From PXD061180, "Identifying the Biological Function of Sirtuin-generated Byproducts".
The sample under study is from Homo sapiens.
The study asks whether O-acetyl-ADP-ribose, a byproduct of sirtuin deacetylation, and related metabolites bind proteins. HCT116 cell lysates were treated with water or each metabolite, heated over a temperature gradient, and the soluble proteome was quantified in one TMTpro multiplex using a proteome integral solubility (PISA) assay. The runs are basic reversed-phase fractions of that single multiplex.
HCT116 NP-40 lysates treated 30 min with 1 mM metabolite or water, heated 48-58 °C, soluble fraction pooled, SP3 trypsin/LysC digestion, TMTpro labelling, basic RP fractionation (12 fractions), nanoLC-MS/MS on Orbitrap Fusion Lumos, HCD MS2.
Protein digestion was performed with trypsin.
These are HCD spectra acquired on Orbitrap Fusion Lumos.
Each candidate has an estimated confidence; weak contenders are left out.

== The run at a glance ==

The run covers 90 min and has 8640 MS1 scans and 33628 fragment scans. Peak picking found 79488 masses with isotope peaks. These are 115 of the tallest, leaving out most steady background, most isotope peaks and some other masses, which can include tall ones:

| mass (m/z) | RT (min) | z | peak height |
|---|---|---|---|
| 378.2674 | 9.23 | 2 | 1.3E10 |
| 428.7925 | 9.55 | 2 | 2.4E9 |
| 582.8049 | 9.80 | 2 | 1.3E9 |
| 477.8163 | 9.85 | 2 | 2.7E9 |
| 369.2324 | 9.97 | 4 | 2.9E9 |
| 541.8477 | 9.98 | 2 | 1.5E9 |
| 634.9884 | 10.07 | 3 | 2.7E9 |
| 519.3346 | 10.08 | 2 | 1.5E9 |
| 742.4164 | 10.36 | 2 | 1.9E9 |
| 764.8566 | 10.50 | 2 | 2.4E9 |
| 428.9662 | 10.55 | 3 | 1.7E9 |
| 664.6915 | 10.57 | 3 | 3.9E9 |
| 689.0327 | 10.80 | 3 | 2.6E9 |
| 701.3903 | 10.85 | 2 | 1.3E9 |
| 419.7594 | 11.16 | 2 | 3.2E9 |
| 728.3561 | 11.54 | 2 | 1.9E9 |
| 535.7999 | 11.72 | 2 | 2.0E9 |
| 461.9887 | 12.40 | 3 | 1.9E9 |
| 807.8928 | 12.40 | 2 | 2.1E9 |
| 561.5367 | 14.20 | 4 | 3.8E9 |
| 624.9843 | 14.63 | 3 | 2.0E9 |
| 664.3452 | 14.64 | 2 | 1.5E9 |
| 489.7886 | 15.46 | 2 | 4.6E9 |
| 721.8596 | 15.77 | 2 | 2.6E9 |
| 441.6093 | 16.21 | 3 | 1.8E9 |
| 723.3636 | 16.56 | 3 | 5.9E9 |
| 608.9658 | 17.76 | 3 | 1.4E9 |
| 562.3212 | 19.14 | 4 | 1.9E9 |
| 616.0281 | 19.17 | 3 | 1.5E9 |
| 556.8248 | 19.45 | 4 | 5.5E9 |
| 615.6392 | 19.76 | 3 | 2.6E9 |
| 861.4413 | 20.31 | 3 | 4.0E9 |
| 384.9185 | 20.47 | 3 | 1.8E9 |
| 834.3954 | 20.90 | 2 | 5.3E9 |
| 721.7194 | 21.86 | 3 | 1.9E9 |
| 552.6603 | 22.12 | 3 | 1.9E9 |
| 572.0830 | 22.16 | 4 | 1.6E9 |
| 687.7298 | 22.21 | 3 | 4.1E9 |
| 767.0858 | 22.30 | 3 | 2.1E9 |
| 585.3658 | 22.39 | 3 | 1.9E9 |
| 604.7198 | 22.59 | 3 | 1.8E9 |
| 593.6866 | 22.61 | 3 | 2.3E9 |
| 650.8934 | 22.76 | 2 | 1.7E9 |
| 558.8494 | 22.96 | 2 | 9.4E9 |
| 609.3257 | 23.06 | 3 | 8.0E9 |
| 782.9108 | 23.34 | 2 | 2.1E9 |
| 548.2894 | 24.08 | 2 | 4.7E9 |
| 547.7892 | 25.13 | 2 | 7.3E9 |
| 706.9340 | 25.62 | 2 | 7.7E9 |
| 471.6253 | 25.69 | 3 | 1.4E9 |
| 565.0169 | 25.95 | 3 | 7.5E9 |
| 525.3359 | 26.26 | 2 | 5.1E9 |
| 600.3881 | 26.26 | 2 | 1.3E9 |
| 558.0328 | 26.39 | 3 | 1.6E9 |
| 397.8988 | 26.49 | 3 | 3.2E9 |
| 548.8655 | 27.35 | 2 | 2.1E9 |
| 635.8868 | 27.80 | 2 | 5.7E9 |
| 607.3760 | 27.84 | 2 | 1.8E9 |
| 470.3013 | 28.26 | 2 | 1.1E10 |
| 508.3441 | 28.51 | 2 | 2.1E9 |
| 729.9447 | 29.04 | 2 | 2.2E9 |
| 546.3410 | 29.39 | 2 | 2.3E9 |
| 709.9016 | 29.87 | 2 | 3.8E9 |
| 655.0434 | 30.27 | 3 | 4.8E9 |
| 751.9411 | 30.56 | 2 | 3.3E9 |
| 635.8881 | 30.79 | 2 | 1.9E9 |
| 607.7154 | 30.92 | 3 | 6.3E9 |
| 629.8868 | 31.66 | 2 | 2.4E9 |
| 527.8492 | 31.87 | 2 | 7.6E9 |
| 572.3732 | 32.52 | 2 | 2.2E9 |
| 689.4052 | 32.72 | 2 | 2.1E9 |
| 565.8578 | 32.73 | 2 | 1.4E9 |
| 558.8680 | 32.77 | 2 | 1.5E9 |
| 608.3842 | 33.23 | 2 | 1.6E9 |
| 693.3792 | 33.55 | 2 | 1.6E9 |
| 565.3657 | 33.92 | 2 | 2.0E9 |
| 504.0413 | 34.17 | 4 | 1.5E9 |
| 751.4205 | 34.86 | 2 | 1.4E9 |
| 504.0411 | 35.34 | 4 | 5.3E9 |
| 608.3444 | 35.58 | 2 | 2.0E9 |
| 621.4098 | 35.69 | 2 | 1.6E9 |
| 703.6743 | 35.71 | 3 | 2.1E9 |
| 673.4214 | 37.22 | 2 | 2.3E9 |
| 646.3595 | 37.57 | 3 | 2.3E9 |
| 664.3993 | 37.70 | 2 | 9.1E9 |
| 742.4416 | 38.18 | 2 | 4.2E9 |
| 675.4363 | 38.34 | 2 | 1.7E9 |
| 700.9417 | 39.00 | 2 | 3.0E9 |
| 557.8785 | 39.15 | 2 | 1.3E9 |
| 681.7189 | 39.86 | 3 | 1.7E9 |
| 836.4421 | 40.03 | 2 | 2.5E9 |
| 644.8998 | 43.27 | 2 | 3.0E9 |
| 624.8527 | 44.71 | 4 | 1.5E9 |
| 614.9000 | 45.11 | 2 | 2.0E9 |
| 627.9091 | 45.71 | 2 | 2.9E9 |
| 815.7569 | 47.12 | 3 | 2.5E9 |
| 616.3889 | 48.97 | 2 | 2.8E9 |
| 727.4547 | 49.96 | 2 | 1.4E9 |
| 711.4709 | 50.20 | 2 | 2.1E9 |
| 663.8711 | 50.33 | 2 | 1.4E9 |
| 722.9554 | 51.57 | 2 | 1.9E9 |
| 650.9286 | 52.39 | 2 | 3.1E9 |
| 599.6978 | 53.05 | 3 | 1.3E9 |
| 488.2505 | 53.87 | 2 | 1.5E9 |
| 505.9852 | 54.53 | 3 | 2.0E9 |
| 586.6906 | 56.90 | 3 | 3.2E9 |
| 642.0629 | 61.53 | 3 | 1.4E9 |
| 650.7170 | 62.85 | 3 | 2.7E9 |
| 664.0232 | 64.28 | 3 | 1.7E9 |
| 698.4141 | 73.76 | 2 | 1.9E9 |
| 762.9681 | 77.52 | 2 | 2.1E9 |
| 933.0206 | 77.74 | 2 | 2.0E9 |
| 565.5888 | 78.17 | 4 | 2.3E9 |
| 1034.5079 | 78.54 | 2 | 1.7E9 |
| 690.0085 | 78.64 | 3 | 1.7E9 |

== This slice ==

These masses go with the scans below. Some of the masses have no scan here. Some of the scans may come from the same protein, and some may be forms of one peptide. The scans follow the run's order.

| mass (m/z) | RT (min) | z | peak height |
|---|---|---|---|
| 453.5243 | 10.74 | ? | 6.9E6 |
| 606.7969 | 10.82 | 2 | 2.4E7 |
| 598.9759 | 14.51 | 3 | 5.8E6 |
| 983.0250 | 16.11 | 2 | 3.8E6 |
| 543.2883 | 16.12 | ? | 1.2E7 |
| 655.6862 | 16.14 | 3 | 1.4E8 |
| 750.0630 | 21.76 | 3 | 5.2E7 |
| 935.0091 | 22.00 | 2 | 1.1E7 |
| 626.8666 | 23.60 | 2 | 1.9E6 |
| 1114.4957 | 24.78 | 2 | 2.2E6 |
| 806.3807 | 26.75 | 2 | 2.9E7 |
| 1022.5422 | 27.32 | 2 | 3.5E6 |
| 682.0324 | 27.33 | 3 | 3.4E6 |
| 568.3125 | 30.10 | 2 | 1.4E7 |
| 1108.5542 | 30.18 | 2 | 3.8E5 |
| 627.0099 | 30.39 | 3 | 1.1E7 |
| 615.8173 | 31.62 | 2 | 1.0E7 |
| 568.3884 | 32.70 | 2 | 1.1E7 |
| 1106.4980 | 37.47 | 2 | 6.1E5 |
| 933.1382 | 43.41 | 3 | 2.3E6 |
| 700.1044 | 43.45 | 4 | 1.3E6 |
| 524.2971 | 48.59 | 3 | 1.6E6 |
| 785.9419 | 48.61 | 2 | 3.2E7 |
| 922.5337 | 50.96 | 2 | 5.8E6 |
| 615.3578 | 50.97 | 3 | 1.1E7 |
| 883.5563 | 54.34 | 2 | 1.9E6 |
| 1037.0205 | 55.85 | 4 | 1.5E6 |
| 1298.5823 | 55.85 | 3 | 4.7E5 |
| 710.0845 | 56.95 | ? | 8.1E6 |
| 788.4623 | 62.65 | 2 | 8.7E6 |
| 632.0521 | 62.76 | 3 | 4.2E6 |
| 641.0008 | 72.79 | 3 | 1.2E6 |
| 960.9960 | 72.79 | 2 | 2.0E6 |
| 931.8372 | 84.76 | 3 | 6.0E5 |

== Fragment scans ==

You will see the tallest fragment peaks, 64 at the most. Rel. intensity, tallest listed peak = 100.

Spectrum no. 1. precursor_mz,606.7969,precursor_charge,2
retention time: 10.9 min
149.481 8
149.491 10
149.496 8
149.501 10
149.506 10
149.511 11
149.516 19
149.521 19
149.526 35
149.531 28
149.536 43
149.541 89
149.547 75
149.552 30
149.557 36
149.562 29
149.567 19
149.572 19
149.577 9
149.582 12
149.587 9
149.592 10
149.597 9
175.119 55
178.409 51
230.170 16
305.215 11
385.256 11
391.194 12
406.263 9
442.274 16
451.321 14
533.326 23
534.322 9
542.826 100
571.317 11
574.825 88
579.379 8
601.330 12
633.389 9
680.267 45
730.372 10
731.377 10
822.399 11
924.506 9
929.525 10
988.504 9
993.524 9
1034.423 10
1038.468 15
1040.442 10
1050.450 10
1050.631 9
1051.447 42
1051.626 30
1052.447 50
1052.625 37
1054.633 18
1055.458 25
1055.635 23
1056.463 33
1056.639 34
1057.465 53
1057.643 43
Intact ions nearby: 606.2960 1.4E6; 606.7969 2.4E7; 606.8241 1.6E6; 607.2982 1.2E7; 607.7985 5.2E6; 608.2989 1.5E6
Likeliest peptide: [+304.2071]-LDC[+57.0215]ETDR - 0.70
Protein: Ras-related protein Rab-12 (RAB12, Q6IQ22), if the peptide is right
Marked peaks:
175.119: y1
680.267: y5
533.326: b2
1038.468: b6
391.194: y3
822.399: b4
305.215: intact tag

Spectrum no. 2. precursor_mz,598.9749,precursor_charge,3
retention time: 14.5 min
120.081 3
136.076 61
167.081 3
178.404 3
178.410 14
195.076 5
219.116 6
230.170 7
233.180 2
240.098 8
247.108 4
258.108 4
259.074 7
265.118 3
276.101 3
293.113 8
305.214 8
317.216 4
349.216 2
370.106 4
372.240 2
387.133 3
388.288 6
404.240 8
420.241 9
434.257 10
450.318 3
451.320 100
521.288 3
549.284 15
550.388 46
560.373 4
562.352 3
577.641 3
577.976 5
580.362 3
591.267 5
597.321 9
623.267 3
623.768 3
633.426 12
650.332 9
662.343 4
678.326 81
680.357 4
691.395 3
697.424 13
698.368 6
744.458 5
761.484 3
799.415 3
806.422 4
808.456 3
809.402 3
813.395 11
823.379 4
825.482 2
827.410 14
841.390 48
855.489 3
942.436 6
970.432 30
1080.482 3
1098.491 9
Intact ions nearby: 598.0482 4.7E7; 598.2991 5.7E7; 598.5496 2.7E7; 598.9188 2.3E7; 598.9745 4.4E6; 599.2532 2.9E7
Likeliest peptide: [+304.2071]-DEEYEQM[+15.9949]VK[+304.2071] - 0.99
Protein: NF-kappa-B inhibitor alpha (NFKBIA, P25963)
Marked peaks:
451.320: y1
678.326: b3
136.076: Y immonium
841.390: b4
550.388: y2
970.432: b5
549.284: b2
697.424: y3
633.426: y3-CH4SO
813.395: a4
650.332: a3
420.241: b1
1098.491: b6
305.214: intact tag
240.098: internal EQ-H2O
293.113: internal EY
942.436: a5
577.976: parent-CH4SO 3+ iso1
317.216: y3-CH4SO 2+
823.379: b4-H2O
258.108: internal EQ
265.118: internal EY-CO
808.456: y4-NH3
276.101: internal QM[+15.9949]
577.641: parent-CH4SO 3+
761.484: y4-CH4SO
521.288: a2
1080.482: b6-H2O
825.482: y4
349.216: y3 2+

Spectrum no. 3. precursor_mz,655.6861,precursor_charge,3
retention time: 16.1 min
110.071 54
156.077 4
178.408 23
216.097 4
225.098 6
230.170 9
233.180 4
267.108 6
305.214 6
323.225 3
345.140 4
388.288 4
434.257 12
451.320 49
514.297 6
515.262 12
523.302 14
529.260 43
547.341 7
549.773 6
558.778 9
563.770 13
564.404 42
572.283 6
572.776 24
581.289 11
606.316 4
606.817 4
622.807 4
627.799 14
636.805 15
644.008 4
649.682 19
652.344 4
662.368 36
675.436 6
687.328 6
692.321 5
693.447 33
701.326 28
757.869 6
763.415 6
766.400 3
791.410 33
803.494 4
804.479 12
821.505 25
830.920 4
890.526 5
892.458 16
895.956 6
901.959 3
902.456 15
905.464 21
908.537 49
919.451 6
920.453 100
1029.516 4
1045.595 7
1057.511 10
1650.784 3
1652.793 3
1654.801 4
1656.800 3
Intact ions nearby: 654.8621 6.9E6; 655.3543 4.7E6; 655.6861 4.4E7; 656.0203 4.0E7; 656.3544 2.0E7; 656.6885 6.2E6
Likeliest peptide: [+304.2071]-ELDEEHSQELK[+304.2071] - 0.99
Protein: STE20-like serine/threonine-protein kinase (SLK, Q9H2G2)
Marked peaks:
920.453: b5
110.071: H immonium
451.320: y1
908.537: y5
529.260: b6 2+
564.404: y2
662.368: b3
791.410: b4
693.447: y3
701.326: b9 2+
821.505: y4
572.776: b7 2+
649.682: parent-H2O 3+
892.458: a5
636.805: b8 2+
523.302: y6 2+
627.799: b8-H2O 2+
563.770: b7-H2O 2+
434.257: b1
804.479: y4-NH3
1057.511: b6
1045.595: y6
547.341: b2
305.214: intact tag
757.869: b10 2+
675.436: y3-H2O
225.098: internal HS
267.108: internal EH
763.415: a4
514.297: y6-H2O 2+
692.321: b9-H2O 2+
890.526: y5-H2O
345.140: internal SQE
216.097: internal SQ
1029.516: a6
803.494: y4-H2O
652.344: y8 2+
766.400: y10 2+

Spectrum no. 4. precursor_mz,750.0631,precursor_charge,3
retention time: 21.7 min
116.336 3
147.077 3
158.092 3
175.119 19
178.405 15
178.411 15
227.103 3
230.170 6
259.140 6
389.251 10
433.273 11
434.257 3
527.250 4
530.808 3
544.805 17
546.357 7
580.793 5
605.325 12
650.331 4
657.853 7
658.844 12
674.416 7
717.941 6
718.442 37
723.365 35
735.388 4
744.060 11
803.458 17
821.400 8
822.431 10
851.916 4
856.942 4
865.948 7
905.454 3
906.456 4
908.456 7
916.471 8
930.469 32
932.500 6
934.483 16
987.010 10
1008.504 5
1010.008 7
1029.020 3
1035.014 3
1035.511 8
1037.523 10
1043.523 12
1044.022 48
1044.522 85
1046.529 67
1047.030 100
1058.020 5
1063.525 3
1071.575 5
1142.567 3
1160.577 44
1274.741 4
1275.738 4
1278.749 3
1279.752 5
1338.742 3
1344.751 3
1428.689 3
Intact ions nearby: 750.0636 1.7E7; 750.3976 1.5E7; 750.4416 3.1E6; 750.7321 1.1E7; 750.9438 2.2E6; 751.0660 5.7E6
Likeliest peptide: [+304.2071]-QLQEERPELSESELTR - 0.99
Protein: Nucleolar transcription factor 1 (UBTF, P17480)
Marked peaks:
1160.577: y10
723.365: y12 2+
930.469: b13 2+
175.119: y1
803.458: b4
544.805: b6 2+
934.483: y8
605.325: y5
658.844: y11 2+
433.273: b1
744.060: parent-H2O 3+
389.251: y3
987.010: b14 2+
822.431: b11 2+
821.400: y7
916.471: y8-H2O
908.456: y15 2+
865.948: b12 2+
674.416: b3
657.853: b8 2+
546.357: b2
259.140: y2-NH3
932.500: b5
1071.575: b6-NH3
580.793: y10 2+
650.331: y11-NH3 2+
856.942: b12-H2O 2+
851.916: y14 2+
1063.525: y9
1142.567: y10-H2O
227.103: internal PE
158.092: y1-NH3
1029.020: b15-NH3 2+
1428.689: y12-NH3

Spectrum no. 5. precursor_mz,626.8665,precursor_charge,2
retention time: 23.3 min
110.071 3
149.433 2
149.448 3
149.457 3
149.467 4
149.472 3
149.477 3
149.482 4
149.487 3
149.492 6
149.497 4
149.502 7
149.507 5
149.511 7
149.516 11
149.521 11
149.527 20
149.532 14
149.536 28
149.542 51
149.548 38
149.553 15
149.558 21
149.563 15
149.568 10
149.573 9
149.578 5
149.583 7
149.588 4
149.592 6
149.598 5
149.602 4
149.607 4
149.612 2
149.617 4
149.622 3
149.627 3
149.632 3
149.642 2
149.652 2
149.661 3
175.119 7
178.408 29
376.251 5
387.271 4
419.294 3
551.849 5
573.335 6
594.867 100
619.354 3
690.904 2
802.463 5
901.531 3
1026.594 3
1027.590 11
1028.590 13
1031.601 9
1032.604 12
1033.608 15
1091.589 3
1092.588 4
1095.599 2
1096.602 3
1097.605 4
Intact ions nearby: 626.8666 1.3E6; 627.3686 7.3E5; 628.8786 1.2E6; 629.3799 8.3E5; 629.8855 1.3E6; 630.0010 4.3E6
Likeliest peptide: [+304.2071]-ALTM[+15.9949]EVIR - 0.90
Protein: NF-kappa-B inhibitor alpha (NFKBIA, P25963)
Marked peaks:
594.867: parent-CH4SO 2+
175.119: y1
802.463: b5-CH4SO
376.251: b1
387.271: y3
901.531: b6-CH4SO

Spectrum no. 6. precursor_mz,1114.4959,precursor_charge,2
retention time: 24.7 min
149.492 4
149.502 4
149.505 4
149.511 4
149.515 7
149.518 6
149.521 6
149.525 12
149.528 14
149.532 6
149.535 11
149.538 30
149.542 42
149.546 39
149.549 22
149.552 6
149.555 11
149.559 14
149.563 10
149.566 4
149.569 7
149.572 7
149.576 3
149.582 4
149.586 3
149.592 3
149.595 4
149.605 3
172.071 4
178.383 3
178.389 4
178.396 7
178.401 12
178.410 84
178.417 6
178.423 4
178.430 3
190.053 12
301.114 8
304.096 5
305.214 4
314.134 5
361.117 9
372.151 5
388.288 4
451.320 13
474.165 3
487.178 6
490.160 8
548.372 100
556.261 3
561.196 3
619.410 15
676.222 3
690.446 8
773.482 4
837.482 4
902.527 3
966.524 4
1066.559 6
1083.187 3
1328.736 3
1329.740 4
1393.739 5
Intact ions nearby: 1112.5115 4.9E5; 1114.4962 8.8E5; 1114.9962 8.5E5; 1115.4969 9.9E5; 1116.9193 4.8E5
Likeliest peptide: [+42.0106]-M[+15.9949]NGEADC[+57.0215]PTDLEM[+15.9949]AAPK[+304.2071] - 0.99
Protein: Nucleolar transcription factor 1 (UBTF, P17480)
Marked peaks:
548.372: y2
619.410: y3
451.320: y1
190.053: b1
361.117: b3
490.160: b4
301.114: internal NGE
690.446: y4
304.096: b2
314.134: internal PTD
372.151: internal NGEA
966.524: y6
773.482: y5-CH4SO
305.214: intact tag
837.482: y5
1329.740: y10-CH4SO iso1
474.165: internal DC[+57.0215]PT
556.261: internal PTDLE
1328.736: y10-CH4SO
561.196: b5
902.527: y6-CH4SO
676.222: b6

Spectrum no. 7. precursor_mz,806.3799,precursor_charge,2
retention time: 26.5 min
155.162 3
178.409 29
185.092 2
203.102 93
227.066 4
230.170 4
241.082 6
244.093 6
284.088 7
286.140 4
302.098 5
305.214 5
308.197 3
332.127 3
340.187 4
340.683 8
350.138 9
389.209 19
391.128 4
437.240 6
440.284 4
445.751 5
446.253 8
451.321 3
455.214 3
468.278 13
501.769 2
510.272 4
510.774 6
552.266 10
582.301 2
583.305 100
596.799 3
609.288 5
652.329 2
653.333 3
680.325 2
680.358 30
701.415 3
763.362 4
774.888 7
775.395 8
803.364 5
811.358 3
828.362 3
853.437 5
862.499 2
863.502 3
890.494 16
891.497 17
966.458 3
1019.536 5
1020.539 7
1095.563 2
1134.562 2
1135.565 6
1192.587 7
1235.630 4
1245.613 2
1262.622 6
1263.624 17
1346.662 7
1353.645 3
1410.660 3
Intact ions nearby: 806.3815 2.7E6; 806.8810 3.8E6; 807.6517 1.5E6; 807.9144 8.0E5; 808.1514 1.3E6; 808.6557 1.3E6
Likeliest peptide: [+304.2071]-YDPPLEDGAM[+15.9949]PS - 0.99
Protein: F-actin-capping protein subunit beta (CAPZB, P47756)
Marked peaks:
583.305: b2
203.102: y2
680.358: b3
891.497: b5 iso1
890.494: b5
468.278: b1
552.266: internal PPLED
350.138: y3
284.088: internal EDG-H2O
244.093: internal DGA
1262.622: b9
437.240: internal PPLE
1019.536: b6
302.098: internal EDG
609.288: internal PPLEDG
305.214: intact tag
286.140: y3-CH4SO
440.284: a1
340.187: internal PLE
391.128: internal DGAM[+15.9949]
332.127: y3-H2O
308.197: internal PPL
455.214: internal PLED
1134.562: b7
185.092: y2-H2O
862.499: a5

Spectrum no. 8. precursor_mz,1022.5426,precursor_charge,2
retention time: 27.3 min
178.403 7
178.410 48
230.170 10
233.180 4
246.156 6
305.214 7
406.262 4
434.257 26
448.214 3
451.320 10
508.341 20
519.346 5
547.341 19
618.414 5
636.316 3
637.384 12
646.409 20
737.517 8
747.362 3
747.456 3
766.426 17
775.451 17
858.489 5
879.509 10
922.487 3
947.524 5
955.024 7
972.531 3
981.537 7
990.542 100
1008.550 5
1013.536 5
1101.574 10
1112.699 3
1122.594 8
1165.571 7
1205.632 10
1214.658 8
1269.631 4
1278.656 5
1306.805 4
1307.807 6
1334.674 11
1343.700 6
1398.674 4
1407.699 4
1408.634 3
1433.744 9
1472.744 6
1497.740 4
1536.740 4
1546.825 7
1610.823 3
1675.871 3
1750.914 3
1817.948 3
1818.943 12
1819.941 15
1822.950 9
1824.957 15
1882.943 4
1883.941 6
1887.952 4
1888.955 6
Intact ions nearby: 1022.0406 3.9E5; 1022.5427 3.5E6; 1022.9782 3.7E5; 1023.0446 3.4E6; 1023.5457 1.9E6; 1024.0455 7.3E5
Likeliest peptide: [+304.2071]-EIVEM[+15.9949]NEIEEGK[+304.2071] - 0.99
Protein: STE20-like serine/threonine-protein kinase (SLK, Q9H2G2)
Marked peaks:
990.542: y6-H2O
434.257: b1
508.341: y2
646.409: b3
547.341: b2
775.451: b4
766.426: y4
637.384: y3
1334.674: y9-CH4SO
879.509: y5
1101.574: b7-CH4SO
451.320: y1
1205.632: y8-CH4SO
1433.744: y10-CH4SO
1214.658: b8-CH4SO
1122.594: y7
1546.825: y11-CH4SO
1165.571: b7
305.214: intact tag
1343.700: b9-CH4SO
1472.744: b10-CH4SO
519.346: a2
1013.536: parent-H2O 2+
1008.550: y6
1278.656: b8
858.489: b5-CH4SO
618.414: a3
1497.740: y10
1536.740: b10
1269.631: y8
1407.699: b9
406.262: a1
1398.674: y9
1610.823: y11
922.487: b5
972.531: b6-CH4SO
747.456: a4
Probably co-isolated: [+304.2071]-SEDFGVNEDLADSDAR (2+), giving y2 246.156, y4 448.214, b3 636.316, y7 747.362, y13 1408.634

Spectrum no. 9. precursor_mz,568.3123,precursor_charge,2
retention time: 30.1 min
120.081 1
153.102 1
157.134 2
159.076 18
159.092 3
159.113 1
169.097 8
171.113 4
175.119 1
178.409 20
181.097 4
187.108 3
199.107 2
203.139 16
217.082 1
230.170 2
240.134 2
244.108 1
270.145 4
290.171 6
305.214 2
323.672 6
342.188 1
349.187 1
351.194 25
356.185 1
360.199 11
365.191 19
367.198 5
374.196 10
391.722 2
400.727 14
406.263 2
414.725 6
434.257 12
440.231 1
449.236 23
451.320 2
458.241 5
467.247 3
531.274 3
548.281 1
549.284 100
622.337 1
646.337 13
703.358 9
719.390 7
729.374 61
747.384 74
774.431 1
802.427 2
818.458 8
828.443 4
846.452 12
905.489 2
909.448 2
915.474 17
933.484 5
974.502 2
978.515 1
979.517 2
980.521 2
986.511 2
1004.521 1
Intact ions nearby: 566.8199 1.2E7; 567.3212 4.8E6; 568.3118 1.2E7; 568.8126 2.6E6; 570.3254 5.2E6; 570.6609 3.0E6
Likeliest peptide: [+304.2071]-EDPTVSAL - 0.99
Protein: Glutathione S-transferase omega-1 (GSTO1, P78417)
Marked peaks:
549.284: b2
747.384: b4
729.374: b4-H2O
159.076: internal SA
915.474: b6-H2O
203.139: y2
646.337: b3
846.452: b5
434.257: b1
818.458: a5
169.097: internal VS-H2O
719.390: a4
290.171: y3
933.484: b6
181.097: internal PT-H2O
828.443: b5-H2O
171.113: internal PT-CO
187.108: internal VS
531.274: b2-H2O
305.214: intact tag
406.263: a1
905.489: a6
986.511: b7-H2O
199.107: internal PT
1004.521: b7
159.113: internal VS-CO

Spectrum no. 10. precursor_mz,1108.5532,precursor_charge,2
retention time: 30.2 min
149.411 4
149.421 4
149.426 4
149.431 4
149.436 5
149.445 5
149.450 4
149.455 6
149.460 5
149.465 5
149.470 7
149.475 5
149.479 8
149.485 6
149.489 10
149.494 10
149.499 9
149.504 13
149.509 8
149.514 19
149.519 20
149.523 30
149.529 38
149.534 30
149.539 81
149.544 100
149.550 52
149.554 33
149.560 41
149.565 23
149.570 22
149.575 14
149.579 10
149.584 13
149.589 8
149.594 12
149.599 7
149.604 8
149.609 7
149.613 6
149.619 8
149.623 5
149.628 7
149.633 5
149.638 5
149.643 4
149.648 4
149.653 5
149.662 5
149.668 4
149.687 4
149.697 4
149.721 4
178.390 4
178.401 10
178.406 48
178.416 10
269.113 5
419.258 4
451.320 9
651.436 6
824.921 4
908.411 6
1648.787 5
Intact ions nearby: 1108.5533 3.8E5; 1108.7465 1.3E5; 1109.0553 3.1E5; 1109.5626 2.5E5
Likeliest peptide: no reliable match

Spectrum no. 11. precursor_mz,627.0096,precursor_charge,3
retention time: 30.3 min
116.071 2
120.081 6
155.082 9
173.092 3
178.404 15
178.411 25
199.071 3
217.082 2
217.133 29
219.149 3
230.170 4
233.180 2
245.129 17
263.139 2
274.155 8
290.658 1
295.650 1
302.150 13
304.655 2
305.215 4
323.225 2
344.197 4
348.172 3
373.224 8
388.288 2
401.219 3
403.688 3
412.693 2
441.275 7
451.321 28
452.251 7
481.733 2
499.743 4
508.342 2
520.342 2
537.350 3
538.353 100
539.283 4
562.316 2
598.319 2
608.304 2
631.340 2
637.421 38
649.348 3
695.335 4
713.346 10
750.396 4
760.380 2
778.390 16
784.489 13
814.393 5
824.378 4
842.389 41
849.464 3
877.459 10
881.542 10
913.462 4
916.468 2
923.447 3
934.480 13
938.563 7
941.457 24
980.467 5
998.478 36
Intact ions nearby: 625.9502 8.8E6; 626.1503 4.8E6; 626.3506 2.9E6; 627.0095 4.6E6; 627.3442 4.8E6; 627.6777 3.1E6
Likeliest peptide: [+304.2071]-M[+15.9949]SSSEVGPFVSK[+304.2071] - 0.99
Protein: Methylglutaconyl-CoA hydratase, mitochondrial (AUH, Q13825)
Marked peaks:
538.353: y2
842.389: b5
637.421: y3
998.478: b7
217.133: internal PF-CO
451.321: y1
941.457: b6
245.129: internal PF
778.390: b5-CH4SO
784.489: y4
934.480: b7-CH4SO
302.150: internal GPF
881.542: y5
877.459: b6-CH4SO
713.346: b4
155.082: internal GP
938.563: y6
441.275: y5 2+
452.251: b1
120.081: F immonium
980.467: b7-H2O
814.393: a5
913.462: a6
305.215: intact tag
344.197: internal PFV
824.378: b5-H2O
695.335: b4-H2O
539.283: b2
199.071: internal SE-H2O
923.447: b6-H2O
649.348: b4-CH4SO
401.219: internal VGPF
217.082: internal SE
608.304: b3-H2O
562.316: b3-CH4SO
520.342: y2-H2O
598.319: a3

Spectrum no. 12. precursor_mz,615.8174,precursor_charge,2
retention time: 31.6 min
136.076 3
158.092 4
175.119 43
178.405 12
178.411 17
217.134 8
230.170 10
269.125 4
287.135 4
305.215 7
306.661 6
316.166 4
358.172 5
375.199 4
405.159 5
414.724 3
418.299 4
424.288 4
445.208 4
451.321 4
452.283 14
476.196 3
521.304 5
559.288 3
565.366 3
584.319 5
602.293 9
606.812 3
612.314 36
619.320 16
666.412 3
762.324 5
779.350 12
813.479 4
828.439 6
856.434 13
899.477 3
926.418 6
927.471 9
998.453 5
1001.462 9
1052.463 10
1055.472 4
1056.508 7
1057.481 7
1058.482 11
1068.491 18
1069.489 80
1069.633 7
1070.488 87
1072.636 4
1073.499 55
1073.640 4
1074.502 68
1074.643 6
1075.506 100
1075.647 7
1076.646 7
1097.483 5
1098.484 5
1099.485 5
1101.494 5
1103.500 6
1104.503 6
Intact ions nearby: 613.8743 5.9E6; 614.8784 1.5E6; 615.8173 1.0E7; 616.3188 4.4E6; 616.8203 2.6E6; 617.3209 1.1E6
Likeliest peptide: [+304.2071]-FC[+57.0215]PFAER - 0.99
Protein: Glutathione S-transferase omega-1 (GSTO1, P78417)
Marked peaks:
175.119: y1
612.314: b2
619.320: y5
452.283: b1
856.434: b4
779.350: y6
602.293: y5-NH3
927.471: b5
1056.508: b6
305.215: intact tag
828.439: a4
584.319: a2
762.324: y6-NH3
405.159: internal C[+57.0215]PF
358.172: y3-NH3
424.288: a1
375.199: y3
287.135: y2-NH3
316.166: internal PFA
445.208: internal PFAE
158.092: y1-NH3
476.196: internal C[+57.0215]PFA
899.477: a5
606.812: parent-H2O 2+

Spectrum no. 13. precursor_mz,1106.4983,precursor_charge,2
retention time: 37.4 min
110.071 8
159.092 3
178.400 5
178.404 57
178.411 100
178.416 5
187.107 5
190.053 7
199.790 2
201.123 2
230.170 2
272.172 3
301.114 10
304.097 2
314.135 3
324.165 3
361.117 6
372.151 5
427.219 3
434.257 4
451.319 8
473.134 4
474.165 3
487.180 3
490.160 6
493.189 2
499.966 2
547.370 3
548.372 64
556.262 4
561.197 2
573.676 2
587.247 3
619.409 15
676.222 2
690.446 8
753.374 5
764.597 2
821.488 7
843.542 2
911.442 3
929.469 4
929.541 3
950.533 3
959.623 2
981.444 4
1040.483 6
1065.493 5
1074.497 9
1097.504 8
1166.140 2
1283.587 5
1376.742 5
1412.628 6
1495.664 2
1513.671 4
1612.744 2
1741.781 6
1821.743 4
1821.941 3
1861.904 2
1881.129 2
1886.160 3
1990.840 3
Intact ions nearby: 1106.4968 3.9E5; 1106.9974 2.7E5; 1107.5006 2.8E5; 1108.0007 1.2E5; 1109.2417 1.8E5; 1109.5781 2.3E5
Against scan 6, the neutral mass is about 16.00 Da lighter. The peaks in common include scan 6's b3, b4, b5, b6, y1, y2, y3 and y4. Moved by the same mass: scan 6's y5 to 821.488, y6 to 950.533.
Likeliest peptide: [+42.0106]-M[+15.9949]NGEADC[+57.0215]PTDLEMAAPK[+304.2071] - 0.99
Protein: Nucleolar transcription factor 1 (UBTF, P17480)
Marked peaks:
548.372: y2
619.409: y3
301.114: internal NGE
1074.497: parent-CH4SO 2+
451.319: y1
690.446: y4
821.488: y5
190.053: b1
490.160: b4
361.117: b3
372.151: internal NGEA
1376.742: y10
473.134: b4-NH3
556.262: internal PTDLE
314.135: internal PTD
950.533: y6
474.165: internal DC[+57.0215]PT
427.219: internal PTDL
561.197: b5
676.222: b6
304.097: b2

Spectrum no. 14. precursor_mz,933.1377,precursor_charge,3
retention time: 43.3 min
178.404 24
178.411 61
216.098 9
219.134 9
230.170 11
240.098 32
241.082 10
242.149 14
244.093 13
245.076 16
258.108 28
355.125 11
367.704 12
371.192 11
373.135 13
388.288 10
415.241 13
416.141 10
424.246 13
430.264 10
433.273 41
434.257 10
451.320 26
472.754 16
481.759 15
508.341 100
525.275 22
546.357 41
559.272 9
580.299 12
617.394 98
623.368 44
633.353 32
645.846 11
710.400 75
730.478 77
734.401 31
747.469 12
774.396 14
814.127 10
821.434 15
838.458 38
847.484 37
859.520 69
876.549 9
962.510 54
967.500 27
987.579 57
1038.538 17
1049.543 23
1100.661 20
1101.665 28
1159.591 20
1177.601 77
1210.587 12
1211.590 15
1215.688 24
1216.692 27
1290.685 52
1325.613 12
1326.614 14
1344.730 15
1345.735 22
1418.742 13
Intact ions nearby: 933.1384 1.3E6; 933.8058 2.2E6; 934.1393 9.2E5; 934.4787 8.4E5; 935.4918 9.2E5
Likeliest peptide: [+304.2071]-QLALEQLDEQDGDAEQSN[+0.9840]GK[+304.2071] - 0.99
Protein: Ubiquitin carboxyl-terminal hydrolase 48 (USP48, Q86UV5)
Marked peaks:
508.341: y2
617.394: b3
730.478: b4
710.400: y4
859.520: b5
987.579: b6
623.368: y3
546.357: b2
433.273: b1
838.458: y5
240.098: internal EQ-H2O
258.108: internal EQ
967.500: y6
1216.692: b8 iso1
451.320: y1
1215.688: b8
1345.735: b9 iso1
1100.661: b7
1038.538: y7
245.076: internal DE
1344.730: b9
1211.590: y9 iso1
821.434: y5-NH3
242.149: internal QL
1326.614: y10 iso1
244.093: internal QD
373.135: internal DEQ
1325.613: y10
1210.587: y9
371.192: internal LEQ
355.125: internal DEQ-H2O
416.141: internal QDGD
216.098: internal QS

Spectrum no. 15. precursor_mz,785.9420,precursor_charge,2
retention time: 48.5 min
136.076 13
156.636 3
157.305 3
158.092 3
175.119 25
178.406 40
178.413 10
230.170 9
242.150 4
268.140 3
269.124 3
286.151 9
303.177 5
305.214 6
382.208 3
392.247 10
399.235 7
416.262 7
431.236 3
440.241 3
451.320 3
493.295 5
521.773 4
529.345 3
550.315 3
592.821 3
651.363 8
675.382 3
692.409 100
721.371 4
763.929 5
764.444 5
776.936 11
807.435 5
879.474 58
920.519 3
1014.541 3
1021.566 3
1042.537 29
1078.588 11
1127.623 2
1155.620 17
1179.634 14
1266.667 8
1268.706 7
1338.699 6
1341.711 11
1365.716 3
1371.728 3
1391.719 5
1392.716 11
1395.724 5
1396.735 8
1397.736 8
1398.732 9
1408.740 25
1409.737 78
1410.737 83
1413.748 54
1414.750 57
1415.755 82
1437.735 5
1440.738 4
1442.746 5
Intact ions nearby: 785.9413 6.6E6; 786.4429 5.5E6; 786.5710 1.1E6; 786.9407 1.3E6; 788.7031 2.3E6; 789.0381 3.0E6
Likeliest peptide: [+304.2071]-STGTLDYILQR - 0.99
Protein: Alpha-ketoglutarate-dependent dioxygenase FTO (FTO, Q9C0B1)
Marked peaks:
692.409: y5
879.474: b6
1042.537: b7
175.119: y1
1155.620: b8
1179.634: y10
136.076: Y immonium
1078.588: y9
776.936: parent-H2O 2+
392.247: b1
286.151: y2-NH3
651.363: b4
399.235: y3-NH3
416.262: y3
1268.706: b9
305.214: intact tag
807.435: y6
303.177: y2
764.444: b5
493.295: b2
1021.566: y8
675.382: y5-NH3
550.315: b3
1014.541: a7
529.345: y4
158.092: y1-NH3
920.519: y7
1127.623: a8

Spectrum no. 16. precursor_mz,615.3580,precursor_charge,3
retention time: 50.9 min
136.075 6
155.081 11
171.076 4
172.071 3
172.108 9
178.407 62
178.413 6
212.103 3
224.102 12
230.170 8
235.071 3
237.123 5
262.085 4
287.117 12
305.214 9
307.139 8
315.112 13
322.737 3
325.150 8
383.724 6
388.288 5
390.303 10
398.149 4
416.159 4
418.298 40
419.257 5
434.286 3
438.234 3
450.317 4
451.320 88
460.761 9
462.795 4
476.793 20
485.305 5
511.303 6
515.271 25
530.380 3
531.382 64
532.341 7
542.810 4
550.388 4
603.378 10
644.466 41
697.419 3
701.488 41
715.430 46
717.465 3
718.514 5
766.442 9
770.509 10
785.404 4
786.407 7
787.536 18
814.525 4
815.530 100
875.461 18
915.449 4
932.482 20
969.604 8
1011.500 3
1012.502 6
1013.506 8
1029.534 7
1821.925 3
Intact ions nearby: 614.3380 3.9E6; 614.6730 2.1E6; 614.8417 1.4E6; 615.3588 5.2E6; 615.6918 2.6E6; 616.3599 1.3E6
Likeliest peptide: [+304.2071]-ILIGNPGC[+57.0215]TYK[+304.2071] - 0.99
Protein: Alpha-ketoglutarate-dependent dioxygenase FTO (FTO, Q9C0B1)
Marked peaks:
815.530: b5
451.320: y1
531.382: b2
715.430: y3
701.488: b4
644.466: b3
418.298: b1
515.271: y6 2+
932.482: y5
875.461: y4
787.536: a5
315.112: internal PGC[+57.0215]
155.081: internal PG
390.303: a1
305.214: intact tag
969.604: b7
1029.534: y6
1012.502: y6-NH3
136.075: Y immonium
416.159: internal PGC[+57.0215]T
915.449: y5-NH3
262.085: internal C[+57.0215]T
172.071: internal GN
212.103: internal NP
697.419: y3-H2O
438.234: y4 2+

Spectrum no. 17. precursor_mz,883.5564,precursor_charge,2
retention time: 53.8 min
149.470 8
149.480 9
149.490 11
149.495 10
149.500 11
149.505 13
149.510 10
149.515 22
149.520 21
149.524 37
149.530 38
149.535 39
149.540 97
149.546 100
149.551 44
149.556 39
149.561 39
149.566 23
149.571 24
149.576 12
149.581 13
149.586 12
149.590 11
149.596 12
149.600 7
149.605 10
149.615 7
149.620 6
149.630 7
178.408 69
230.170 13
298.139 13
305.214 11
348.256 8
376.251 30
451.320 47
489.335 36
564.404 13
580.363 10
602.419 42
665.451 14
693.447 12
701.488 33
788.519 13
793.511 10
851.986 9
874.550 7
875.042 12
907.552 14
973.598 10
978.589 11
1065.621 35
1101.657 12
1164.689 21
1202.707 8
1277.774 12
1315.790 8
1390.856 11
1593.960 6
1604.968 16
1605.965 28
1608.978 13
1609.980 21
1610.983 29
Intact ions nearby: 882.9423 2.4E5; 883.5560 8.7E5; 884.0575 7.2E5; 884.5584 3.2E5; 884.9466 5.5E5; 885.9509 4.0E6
Likeliest peptide: [+304.2071]-ALLVSANQTLK[+304.2071] - 0.99
Protein: Ubiquitin carboxyl-terminal hydrolase 48 (USP48, Q86UV5)
Marked peaks:
451.320: y1
602.419: b3
489.335: b2
1065.621: y7
701.488: b4
376.251: b1
1164.689: y8
665.451: y3
907.552: y5
788.519: b5
564.404: y2
875.042: parent-NH3 2+
1277.774: y9
1101.657: b8
1390.856: y10
305.214: intact tag
978.589: y6
973.598: b7
793.511: y4
1202.707: b9
1315.790: b10
348.256: a1
874.550: parent-H2O 2+

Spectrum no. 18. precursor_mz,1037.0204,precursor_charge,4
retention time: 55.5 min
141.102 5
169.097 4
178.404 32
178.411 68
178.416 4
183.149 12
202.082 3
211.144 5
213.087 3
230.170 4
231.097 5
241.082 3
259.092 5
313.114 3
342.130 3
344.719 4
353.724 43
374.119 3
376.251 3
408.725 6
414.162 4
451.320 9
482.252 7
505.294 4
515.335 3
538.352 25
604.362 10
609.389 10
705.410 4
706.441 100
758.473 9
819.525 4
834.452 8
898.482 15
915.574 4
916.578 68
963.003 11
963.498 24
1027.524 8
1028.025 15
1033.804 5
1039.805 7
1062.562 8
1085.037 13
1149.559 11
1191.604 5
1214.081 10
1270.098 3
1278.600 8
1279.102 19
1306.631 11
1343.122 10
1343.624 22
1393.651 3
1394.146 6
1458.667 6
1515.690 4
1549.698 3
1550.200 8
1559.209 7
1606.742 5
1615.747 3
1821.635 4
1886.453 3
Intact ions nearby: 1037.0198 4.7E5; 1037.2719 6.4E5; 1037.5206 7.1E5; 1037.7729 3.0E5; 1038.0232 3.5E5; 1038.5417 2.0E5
Likeliest peptide: [+304.2071]-AEVTEEVEDGK[+304.2071]EEDEEEETENSLPIPASK[+304.2071] - 0.99
Protein: STE20-like serine/threonine-protein kinase (SLK, Q9H2G2)
Marked peaks:
706.441: y4
916.578: y6
353.724: y4 2+
538.352: y2
963.498: b6
1343.624: b18 2+ iso1
1279.102: b17 2+ iso1
898.482: b11 2+
1028.025: b13 2+ iso1
1085.037: b14 2+
183.149: internal LP-CO
1306.631: b9
963.003: b12 2+
1149.559: b15 2+
604.362: b3
1343.122: b18 2+
1214.081: b16 2+
609.389: y3
451.320: y1
1278.600: b17 2+
1027.524: b13 2+
834.452: b5
1062.562: b7
1550.200: b22-NH3 2+
1394.146: b19 2+ iso1
141.102: internal PA-CO
1191.604: b8
231.097: internal TE
1606.742: b23-NH3 2+
259.092: internal EE
211.144: internal LP
505.294: b2
705.410: b4
169.097: internal PA
344.719: y4-H2O 2+
819.525: y5
376.251: b1
515.335: y7 2+
374.119: internal EED
202.082: internal NS
1549.698: b22-H2O 2+
1393.651: b19 2+
241.082: internal EE-H2O
1270.098: b17-NH3 2+
213.087: internal TE-H2O

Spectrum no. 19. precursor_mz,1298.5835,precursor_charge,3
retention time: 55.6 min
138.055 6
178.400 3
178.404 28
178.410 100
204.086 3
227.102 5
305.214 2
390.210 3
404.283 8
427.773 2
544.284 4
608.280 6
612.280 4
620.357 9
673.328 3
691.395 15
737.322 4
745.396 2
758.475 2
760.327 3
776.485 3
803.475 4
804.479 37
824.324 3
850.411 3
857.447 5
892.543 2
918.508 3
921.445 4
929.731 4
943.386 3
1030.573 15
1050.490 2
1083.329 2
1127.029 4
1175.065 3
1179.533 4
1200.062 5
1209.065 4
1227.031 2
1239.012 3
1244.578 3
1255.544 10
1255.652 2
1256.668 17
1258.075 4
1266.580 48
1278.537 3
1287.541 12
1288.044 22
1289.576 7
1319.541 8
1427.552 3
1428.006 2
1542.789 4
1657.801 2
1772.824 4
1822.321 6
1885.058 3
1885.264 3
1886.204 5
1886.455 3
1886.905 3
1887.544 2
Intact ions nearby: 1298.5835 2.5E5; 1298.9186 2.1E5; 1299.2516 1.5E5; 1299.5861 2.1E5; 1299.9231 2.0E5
Likeliest peptide: [+304.2071]-VTDALPEPEPPGAM[+15.9949]AASEDEEEEEEALEAM[+15.9949]QSR - 0.90
Protein: Charged multivesicular body protein 3 (CHMP3, Q9Y3E7)
Marked peaks:
804.479: b5
1288.044: y24-CH4SO 2+ iso1
1256.668: b9
1030.573: b7
691.395: b4
1287.541: y24-CH4SO 2+
620.357: b3
1319.541: y24 2+
404.283: b1
608.280: y5
857.447: y8-CH4SO
737.322: y6
921.445: y8
544.284: y5-CH4SO
1179.533: y10
1244.578: y11-CH4SO
673.328: y6-CH4SO
776.485: a5
850.411: y7
390.210: y3
1050.490: y9
305.214: intact tag

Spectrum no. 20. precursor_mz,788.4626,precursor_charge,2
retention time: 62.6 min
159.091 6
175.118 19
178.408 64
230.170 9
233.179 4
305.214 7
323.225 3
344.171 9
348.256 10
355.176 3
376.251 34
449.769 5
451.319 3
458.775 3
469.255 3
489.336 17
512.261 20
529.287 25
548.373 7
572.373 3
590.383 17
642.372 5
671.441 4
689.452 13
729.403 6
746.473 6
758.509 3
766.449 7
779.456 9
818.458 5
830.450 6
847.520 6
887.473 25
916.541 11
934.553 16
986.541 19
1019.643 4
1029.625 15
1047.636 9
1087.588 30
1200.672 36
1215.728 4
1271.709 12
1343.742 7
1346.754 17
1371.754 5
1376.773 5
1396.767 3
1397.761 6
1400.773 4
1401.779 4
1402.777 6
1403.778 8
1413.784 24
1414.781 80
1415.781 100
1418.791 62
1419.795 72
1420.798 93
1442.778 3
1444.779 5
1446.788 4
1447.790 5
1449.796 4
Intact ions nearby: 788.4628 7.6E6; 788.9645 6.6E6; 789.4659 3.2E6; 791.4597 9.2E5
Likeliest peptide: [+304.2071]-ALTVGTSIPAWR - 0.99
Protein: Protein FAM171A2 (FAM171A2, A8MVW0)
Marked peaks:
1200.672: y11
376.251: b1
1087.588: y10
887.473: y8
529.287: y4
512.261: y4-NH3
986.541: y9
175.118: y1
590.383: b3
489.336: b2
934.553: b7
1029.625: b8-H2O
689.452: b4
916.541: b7-H2O
348.256: a1
1047.636: b8
779.456: parent-H2O 2+
344.171: y2-NH3
305.214: intact tag
746.473: b5
729.403: y6
847.520: b6
830.450: y7
159.091: W immonium
642.372: y5
671.441: b4-H2O
1215.728: b10
1019.643: a8
572.373: b3-H2O
355.176: internal PAW

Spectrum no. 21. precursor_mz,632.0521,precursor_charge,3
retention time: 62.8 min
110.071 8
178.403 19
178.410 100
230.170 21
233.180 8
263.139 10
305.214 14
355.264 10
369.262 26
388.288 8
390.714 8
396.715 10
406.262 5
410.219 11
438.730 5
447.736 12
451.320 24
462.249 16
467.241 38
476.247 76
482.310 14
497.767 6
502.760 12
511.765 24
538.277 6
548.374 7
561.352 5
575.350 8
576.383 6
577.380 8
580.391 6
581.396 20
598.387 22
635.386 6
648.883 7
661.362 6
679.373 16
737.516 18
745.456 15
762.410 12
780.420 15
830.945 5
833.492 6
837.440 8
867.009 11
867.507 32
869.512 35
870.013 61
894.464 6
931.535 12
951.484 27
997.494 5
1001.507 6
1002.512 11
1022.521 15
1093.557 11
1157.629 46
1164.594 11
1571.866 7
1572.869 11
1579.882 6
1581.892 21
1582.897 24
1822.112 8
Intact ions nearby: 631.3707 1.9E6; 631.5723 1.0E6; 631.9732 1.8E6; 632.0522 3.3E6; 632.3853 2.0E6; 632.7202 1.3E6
Likeliest peptide: [+304.2071]-K[+304.2071]PEWFFK[+304.2071] - 0.98
Protein: Glutathione S-transferase omega-1 (GSTO1, P78417)
Marked peaks:
1157.629: y6
369.262: b1 2+
451.320: y1
598.387: y2
737.516: b1
745.456: y3
305.214: intact tag
482.310: b3 2+
931.535: y4
575.350: b4 2+
648.883: b5 2+

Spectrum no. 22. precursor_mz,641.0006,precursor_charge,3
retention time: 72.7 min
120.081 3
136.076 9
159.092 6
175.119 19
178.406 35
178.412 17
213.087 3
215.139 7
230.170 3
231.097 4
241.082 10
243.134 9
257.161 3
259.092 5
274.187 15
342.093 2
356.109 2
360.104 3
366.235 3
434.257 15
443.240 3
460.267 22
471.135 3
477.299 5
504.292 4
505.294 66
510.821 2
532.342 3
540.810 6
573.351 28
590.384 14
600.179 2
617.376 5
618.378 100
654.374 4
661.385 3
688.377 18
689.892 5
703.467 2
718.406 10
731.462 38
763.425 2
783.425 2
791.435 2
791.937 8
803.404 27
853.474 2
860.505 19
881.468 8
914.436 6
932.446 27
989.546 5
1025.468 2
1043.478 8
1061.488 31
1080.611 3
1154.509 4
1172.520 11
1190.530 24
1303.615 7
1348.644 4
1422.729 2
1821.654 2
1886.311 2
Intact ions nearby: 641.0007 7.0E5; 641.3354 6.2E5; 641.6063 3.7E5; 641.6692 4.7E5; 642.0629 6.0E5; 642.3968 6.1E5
Likeliest peptide: [+304.2071]-EAILEEEDDLWVR - 0.99
Protein: Syntaxin-binding protein 3 (STXBP3, O00186)
Marked peaks:
618.378: b3
505.294: b2
731.462: b4
1061.488: y8
573.351: y4
803.404: y6
932.446: y7
1190.530: y9
460.267: y3
175.119: y1
860.505: b5
688.377: y5
434.257: b1
274.187: y2
590.384: a3
1172.520: y9-H2O
241.082: internal EE-H2O
243.134: internal LE
1043.478: y8-H2O
1303.615: y10
215.139: internal LE-CO
159.092: W immonium
914.436: y7-H2O
259.092: internal EE
989.546: b6
477.299: a2
231.097: internal EE-CO
1348.644: b9
443.240: y3-NH3
360.104: internal EDD
257.161: y2-NH3
342.093: internal EDD-H2O
703.467: a4

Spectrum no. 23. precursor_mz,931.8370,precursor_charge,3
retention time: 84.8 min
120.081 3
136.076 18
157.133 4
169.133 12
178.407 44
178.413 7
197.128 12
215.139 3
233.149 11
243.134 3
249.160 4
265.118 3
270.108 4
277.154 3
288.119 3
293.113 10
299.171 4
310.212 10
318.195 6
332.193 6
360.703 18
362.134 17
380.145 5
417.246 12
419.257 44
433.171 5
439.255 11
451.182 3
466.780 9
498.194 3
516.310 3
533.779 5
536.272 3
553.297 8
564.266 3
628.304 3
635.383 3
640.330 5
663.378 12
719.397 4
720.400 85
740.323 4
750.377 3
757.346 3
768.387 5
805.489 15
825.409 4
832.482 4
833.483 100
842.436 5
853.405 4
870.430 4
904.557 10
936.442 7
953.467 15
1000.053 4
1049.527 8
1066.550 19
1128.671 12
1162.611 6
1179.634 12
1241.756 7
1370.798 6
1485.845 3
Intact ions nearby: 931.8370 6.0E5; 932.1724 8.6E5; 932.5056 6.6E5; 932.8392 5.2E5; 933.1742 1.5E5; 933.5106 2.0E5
Likeliest peptide: [+304.2071]-NPFGLVPVLENSQGQLIYESAIT - 0.90
Protein: Glutathione S-transferase omega-1 (GSTO1, P78417)
Marked peaks:
833.483: b5
720.400: b4
419.257: b1
136.076: Y immonium
362.134: internal YES-H2O
805.489: a5
197.128: internal VP
169.133: internal VP-CO
663.378: b3
1128.671: b8
233.149: y2
439.255: internal PVLE
293.113: internal YE
310.212: internal LVP
553.297: internal PVLEN
1241.756: b9
1370.798: b10
380.145: internal YES
640.330: internal PVLENS
299.171: internal GQL
270.108: internal ESA-H2O
249.160: internal IY-CO
243.134: internal LE
265.118: internal YE-CO
635.383: a3
288.119: internal ESA
516.310: b2
120.081: F immonium
277.154: internal IY
215.139: y2-H2O
451.182: internal YESA

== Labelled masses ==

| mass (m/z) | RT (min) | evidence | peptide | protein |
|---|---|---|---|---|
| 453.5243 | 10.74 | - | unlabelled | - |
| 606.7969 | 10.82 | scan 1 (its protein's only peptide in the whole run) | [+304.2071]-LDC[+57.0215]ETDR (uncertain) | RAB12, if the peptide is right (rests on one peptide) |
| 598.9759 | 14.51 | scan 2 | [+304.2071]-DEEYEQM[+15.9949]VK[+304.2071] | NFKBIA |
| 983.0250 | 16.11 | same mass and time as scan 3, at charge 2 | [+304.2071]-ELDEEHSQELK[+304.2071] | SLK |
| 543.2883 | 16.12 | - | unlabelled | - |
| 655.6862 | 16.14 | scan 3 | [+304.2071]-ELDEEHSQELK[+304.2071] | SLK |
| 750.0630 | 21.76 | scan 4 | [+304.2071]-QLQEERPELSESELTR | UBTF |
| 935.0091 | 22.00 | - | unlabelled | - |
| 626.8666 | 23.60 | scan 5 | [+304.2071]-ALTM[+15.9949]EVIR | NFKBIA |
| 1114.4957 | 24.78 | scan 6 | [+42.0106]-M[+15.9949]NGEADC[+57.0215]PTDLEM[+15.9949]AAPK[+304.2071] | UBTF |
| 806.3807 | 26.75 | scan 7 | [+304.2071]-YDPPLEDGAM[+15.9949]PS | CAPZB |
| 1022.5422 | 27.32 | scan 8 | [+304.2071]-EIVEM[+15.9949]NEIEEGK[+304.2071] | SLK |
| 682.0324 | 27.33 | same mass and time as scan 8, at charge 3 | [+304.2071]-EIVEM[+15.9949]NEIEEGK[+304.2071] | SLK |
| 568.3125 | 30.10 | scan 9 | [+304.2071]-EDPTVSAL | GSTO1 |
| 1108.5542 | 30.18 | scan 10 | unlabelled | - |
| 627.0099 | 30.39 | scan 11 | [+304.2071]-M[+15.9949]SSSEVGPFVSK[+304.2071] | AUH |
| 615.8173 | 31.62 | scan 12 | [+304.2071]-FC[+57.0215]PFAER | GSTO1 |
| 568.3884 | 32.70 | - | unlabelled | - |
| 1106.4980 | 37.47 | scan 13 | [+42.0106]-M[+15.9949]NGEADC[+57.0215]PTDLEMAAPK[+304.2071] | UBTF |
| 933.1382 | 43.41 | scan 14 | [+304.2071]-QLALEQLDEQDGDAEQSN[+0.9840]GK[+304.2071] | USP48 |
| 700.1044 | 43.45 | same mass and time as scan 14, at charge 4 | [+304.2071]-QLALEQLDEQDGDAEQSN[+0.9840]GK[+304.2071] | USP48 |
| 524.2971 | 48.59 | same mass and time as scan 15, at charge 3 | [+304.2071]-STGTLDYILQR | FTO |
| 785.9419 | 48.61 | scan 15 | [+304.2071]-STGTLDYILQR | FTO |
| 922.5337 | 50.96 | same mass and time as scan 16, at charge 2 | [+304.2071]-ILIGNPGC[+57.0215]TYK[+304.2071] | FTO |
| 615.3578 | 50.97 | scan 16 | [+304.2071]-ILIGNPGC[+57.0215]TYK[+304.2071] | FTO |
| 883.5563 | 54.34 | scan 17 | [+304.2071]-ALLVSANQTLK[+304.2071] | USP48 |
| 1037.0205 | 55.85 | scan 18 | [+304.2071]-AEVTEEVEDGK[+304.2071]EEDEEEETENSLPIPASK[+304.2071] | SLK |
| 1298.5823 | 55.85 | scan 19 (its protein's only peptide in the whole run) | [+304.2071]-VTDALPEPEPPGAM[+15.9949]AASEDEEEEEEALEAM[+15.9949]QSR | CHMP3 (rests on one peptide) |
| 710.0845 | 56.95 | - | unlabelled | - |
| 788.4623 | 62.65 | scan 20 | [+304.2071]-ALTVGTSIPAWR | FAM171A2 |
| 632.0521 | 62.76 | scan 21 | [+304.2071]-K[+304.2071]PEWFFK[+304.2071] | GSTO1 |
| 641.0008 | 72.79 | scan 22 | [+304.2071]-EAILEEEDDLWVR | STXBP3 |
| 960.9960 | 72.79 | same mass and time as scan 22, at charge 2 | [+304.2071]-EAILEEEDDLWVR | STXBP3 |
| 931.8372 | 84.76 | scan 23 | [+304.2071]-NPFGLVPVLENSQGQLIYESAIT | GSTO1 |

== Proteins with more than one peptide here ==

- Scans 2 and 5: 2 peptides of NF-kappa-B inhibitor alpha (NFKBIA, P25963). These scans cover residues 39-47 and 88-95 of its 317 residues.
- Scans 3, 8 and 18: 3 peptides of STE20-like serine/threonine-protein kinase (SLK, Q9H2G2). These scans cover residues 309-337, 604-615 and 1166-1176 of its 1235 residues.
- Scans 4, 6 and 13: 2 peptides of Nucleolar transcription factor 1 (UBTF, P17480). These scans cover residues 1-17 and 424-439 of its 764 residues.
- Scans 9, 12, 21 and 23: 4 peptides of Glutathione S-transferase omega-1 (GSTO1, P78417). These scans cover residues 31-37, 59-65, 67-89 and 208-215 of its 241 residues.
- Scans 14 and 17: 2 peptides of Ubiquitin carboxyl-terminal hydrolase 48 (USP48, Q86UV5). These scans cover residues 604-623 and 946-956 of its 1035 residues.
- Scans 15 and 16: 2 peptides of Alpha-ketoglutarate-dependent dioxygenase FTO (FTO, Q9C0B1). These scans cover residues 97-107 and 327-337 of its 505 residues.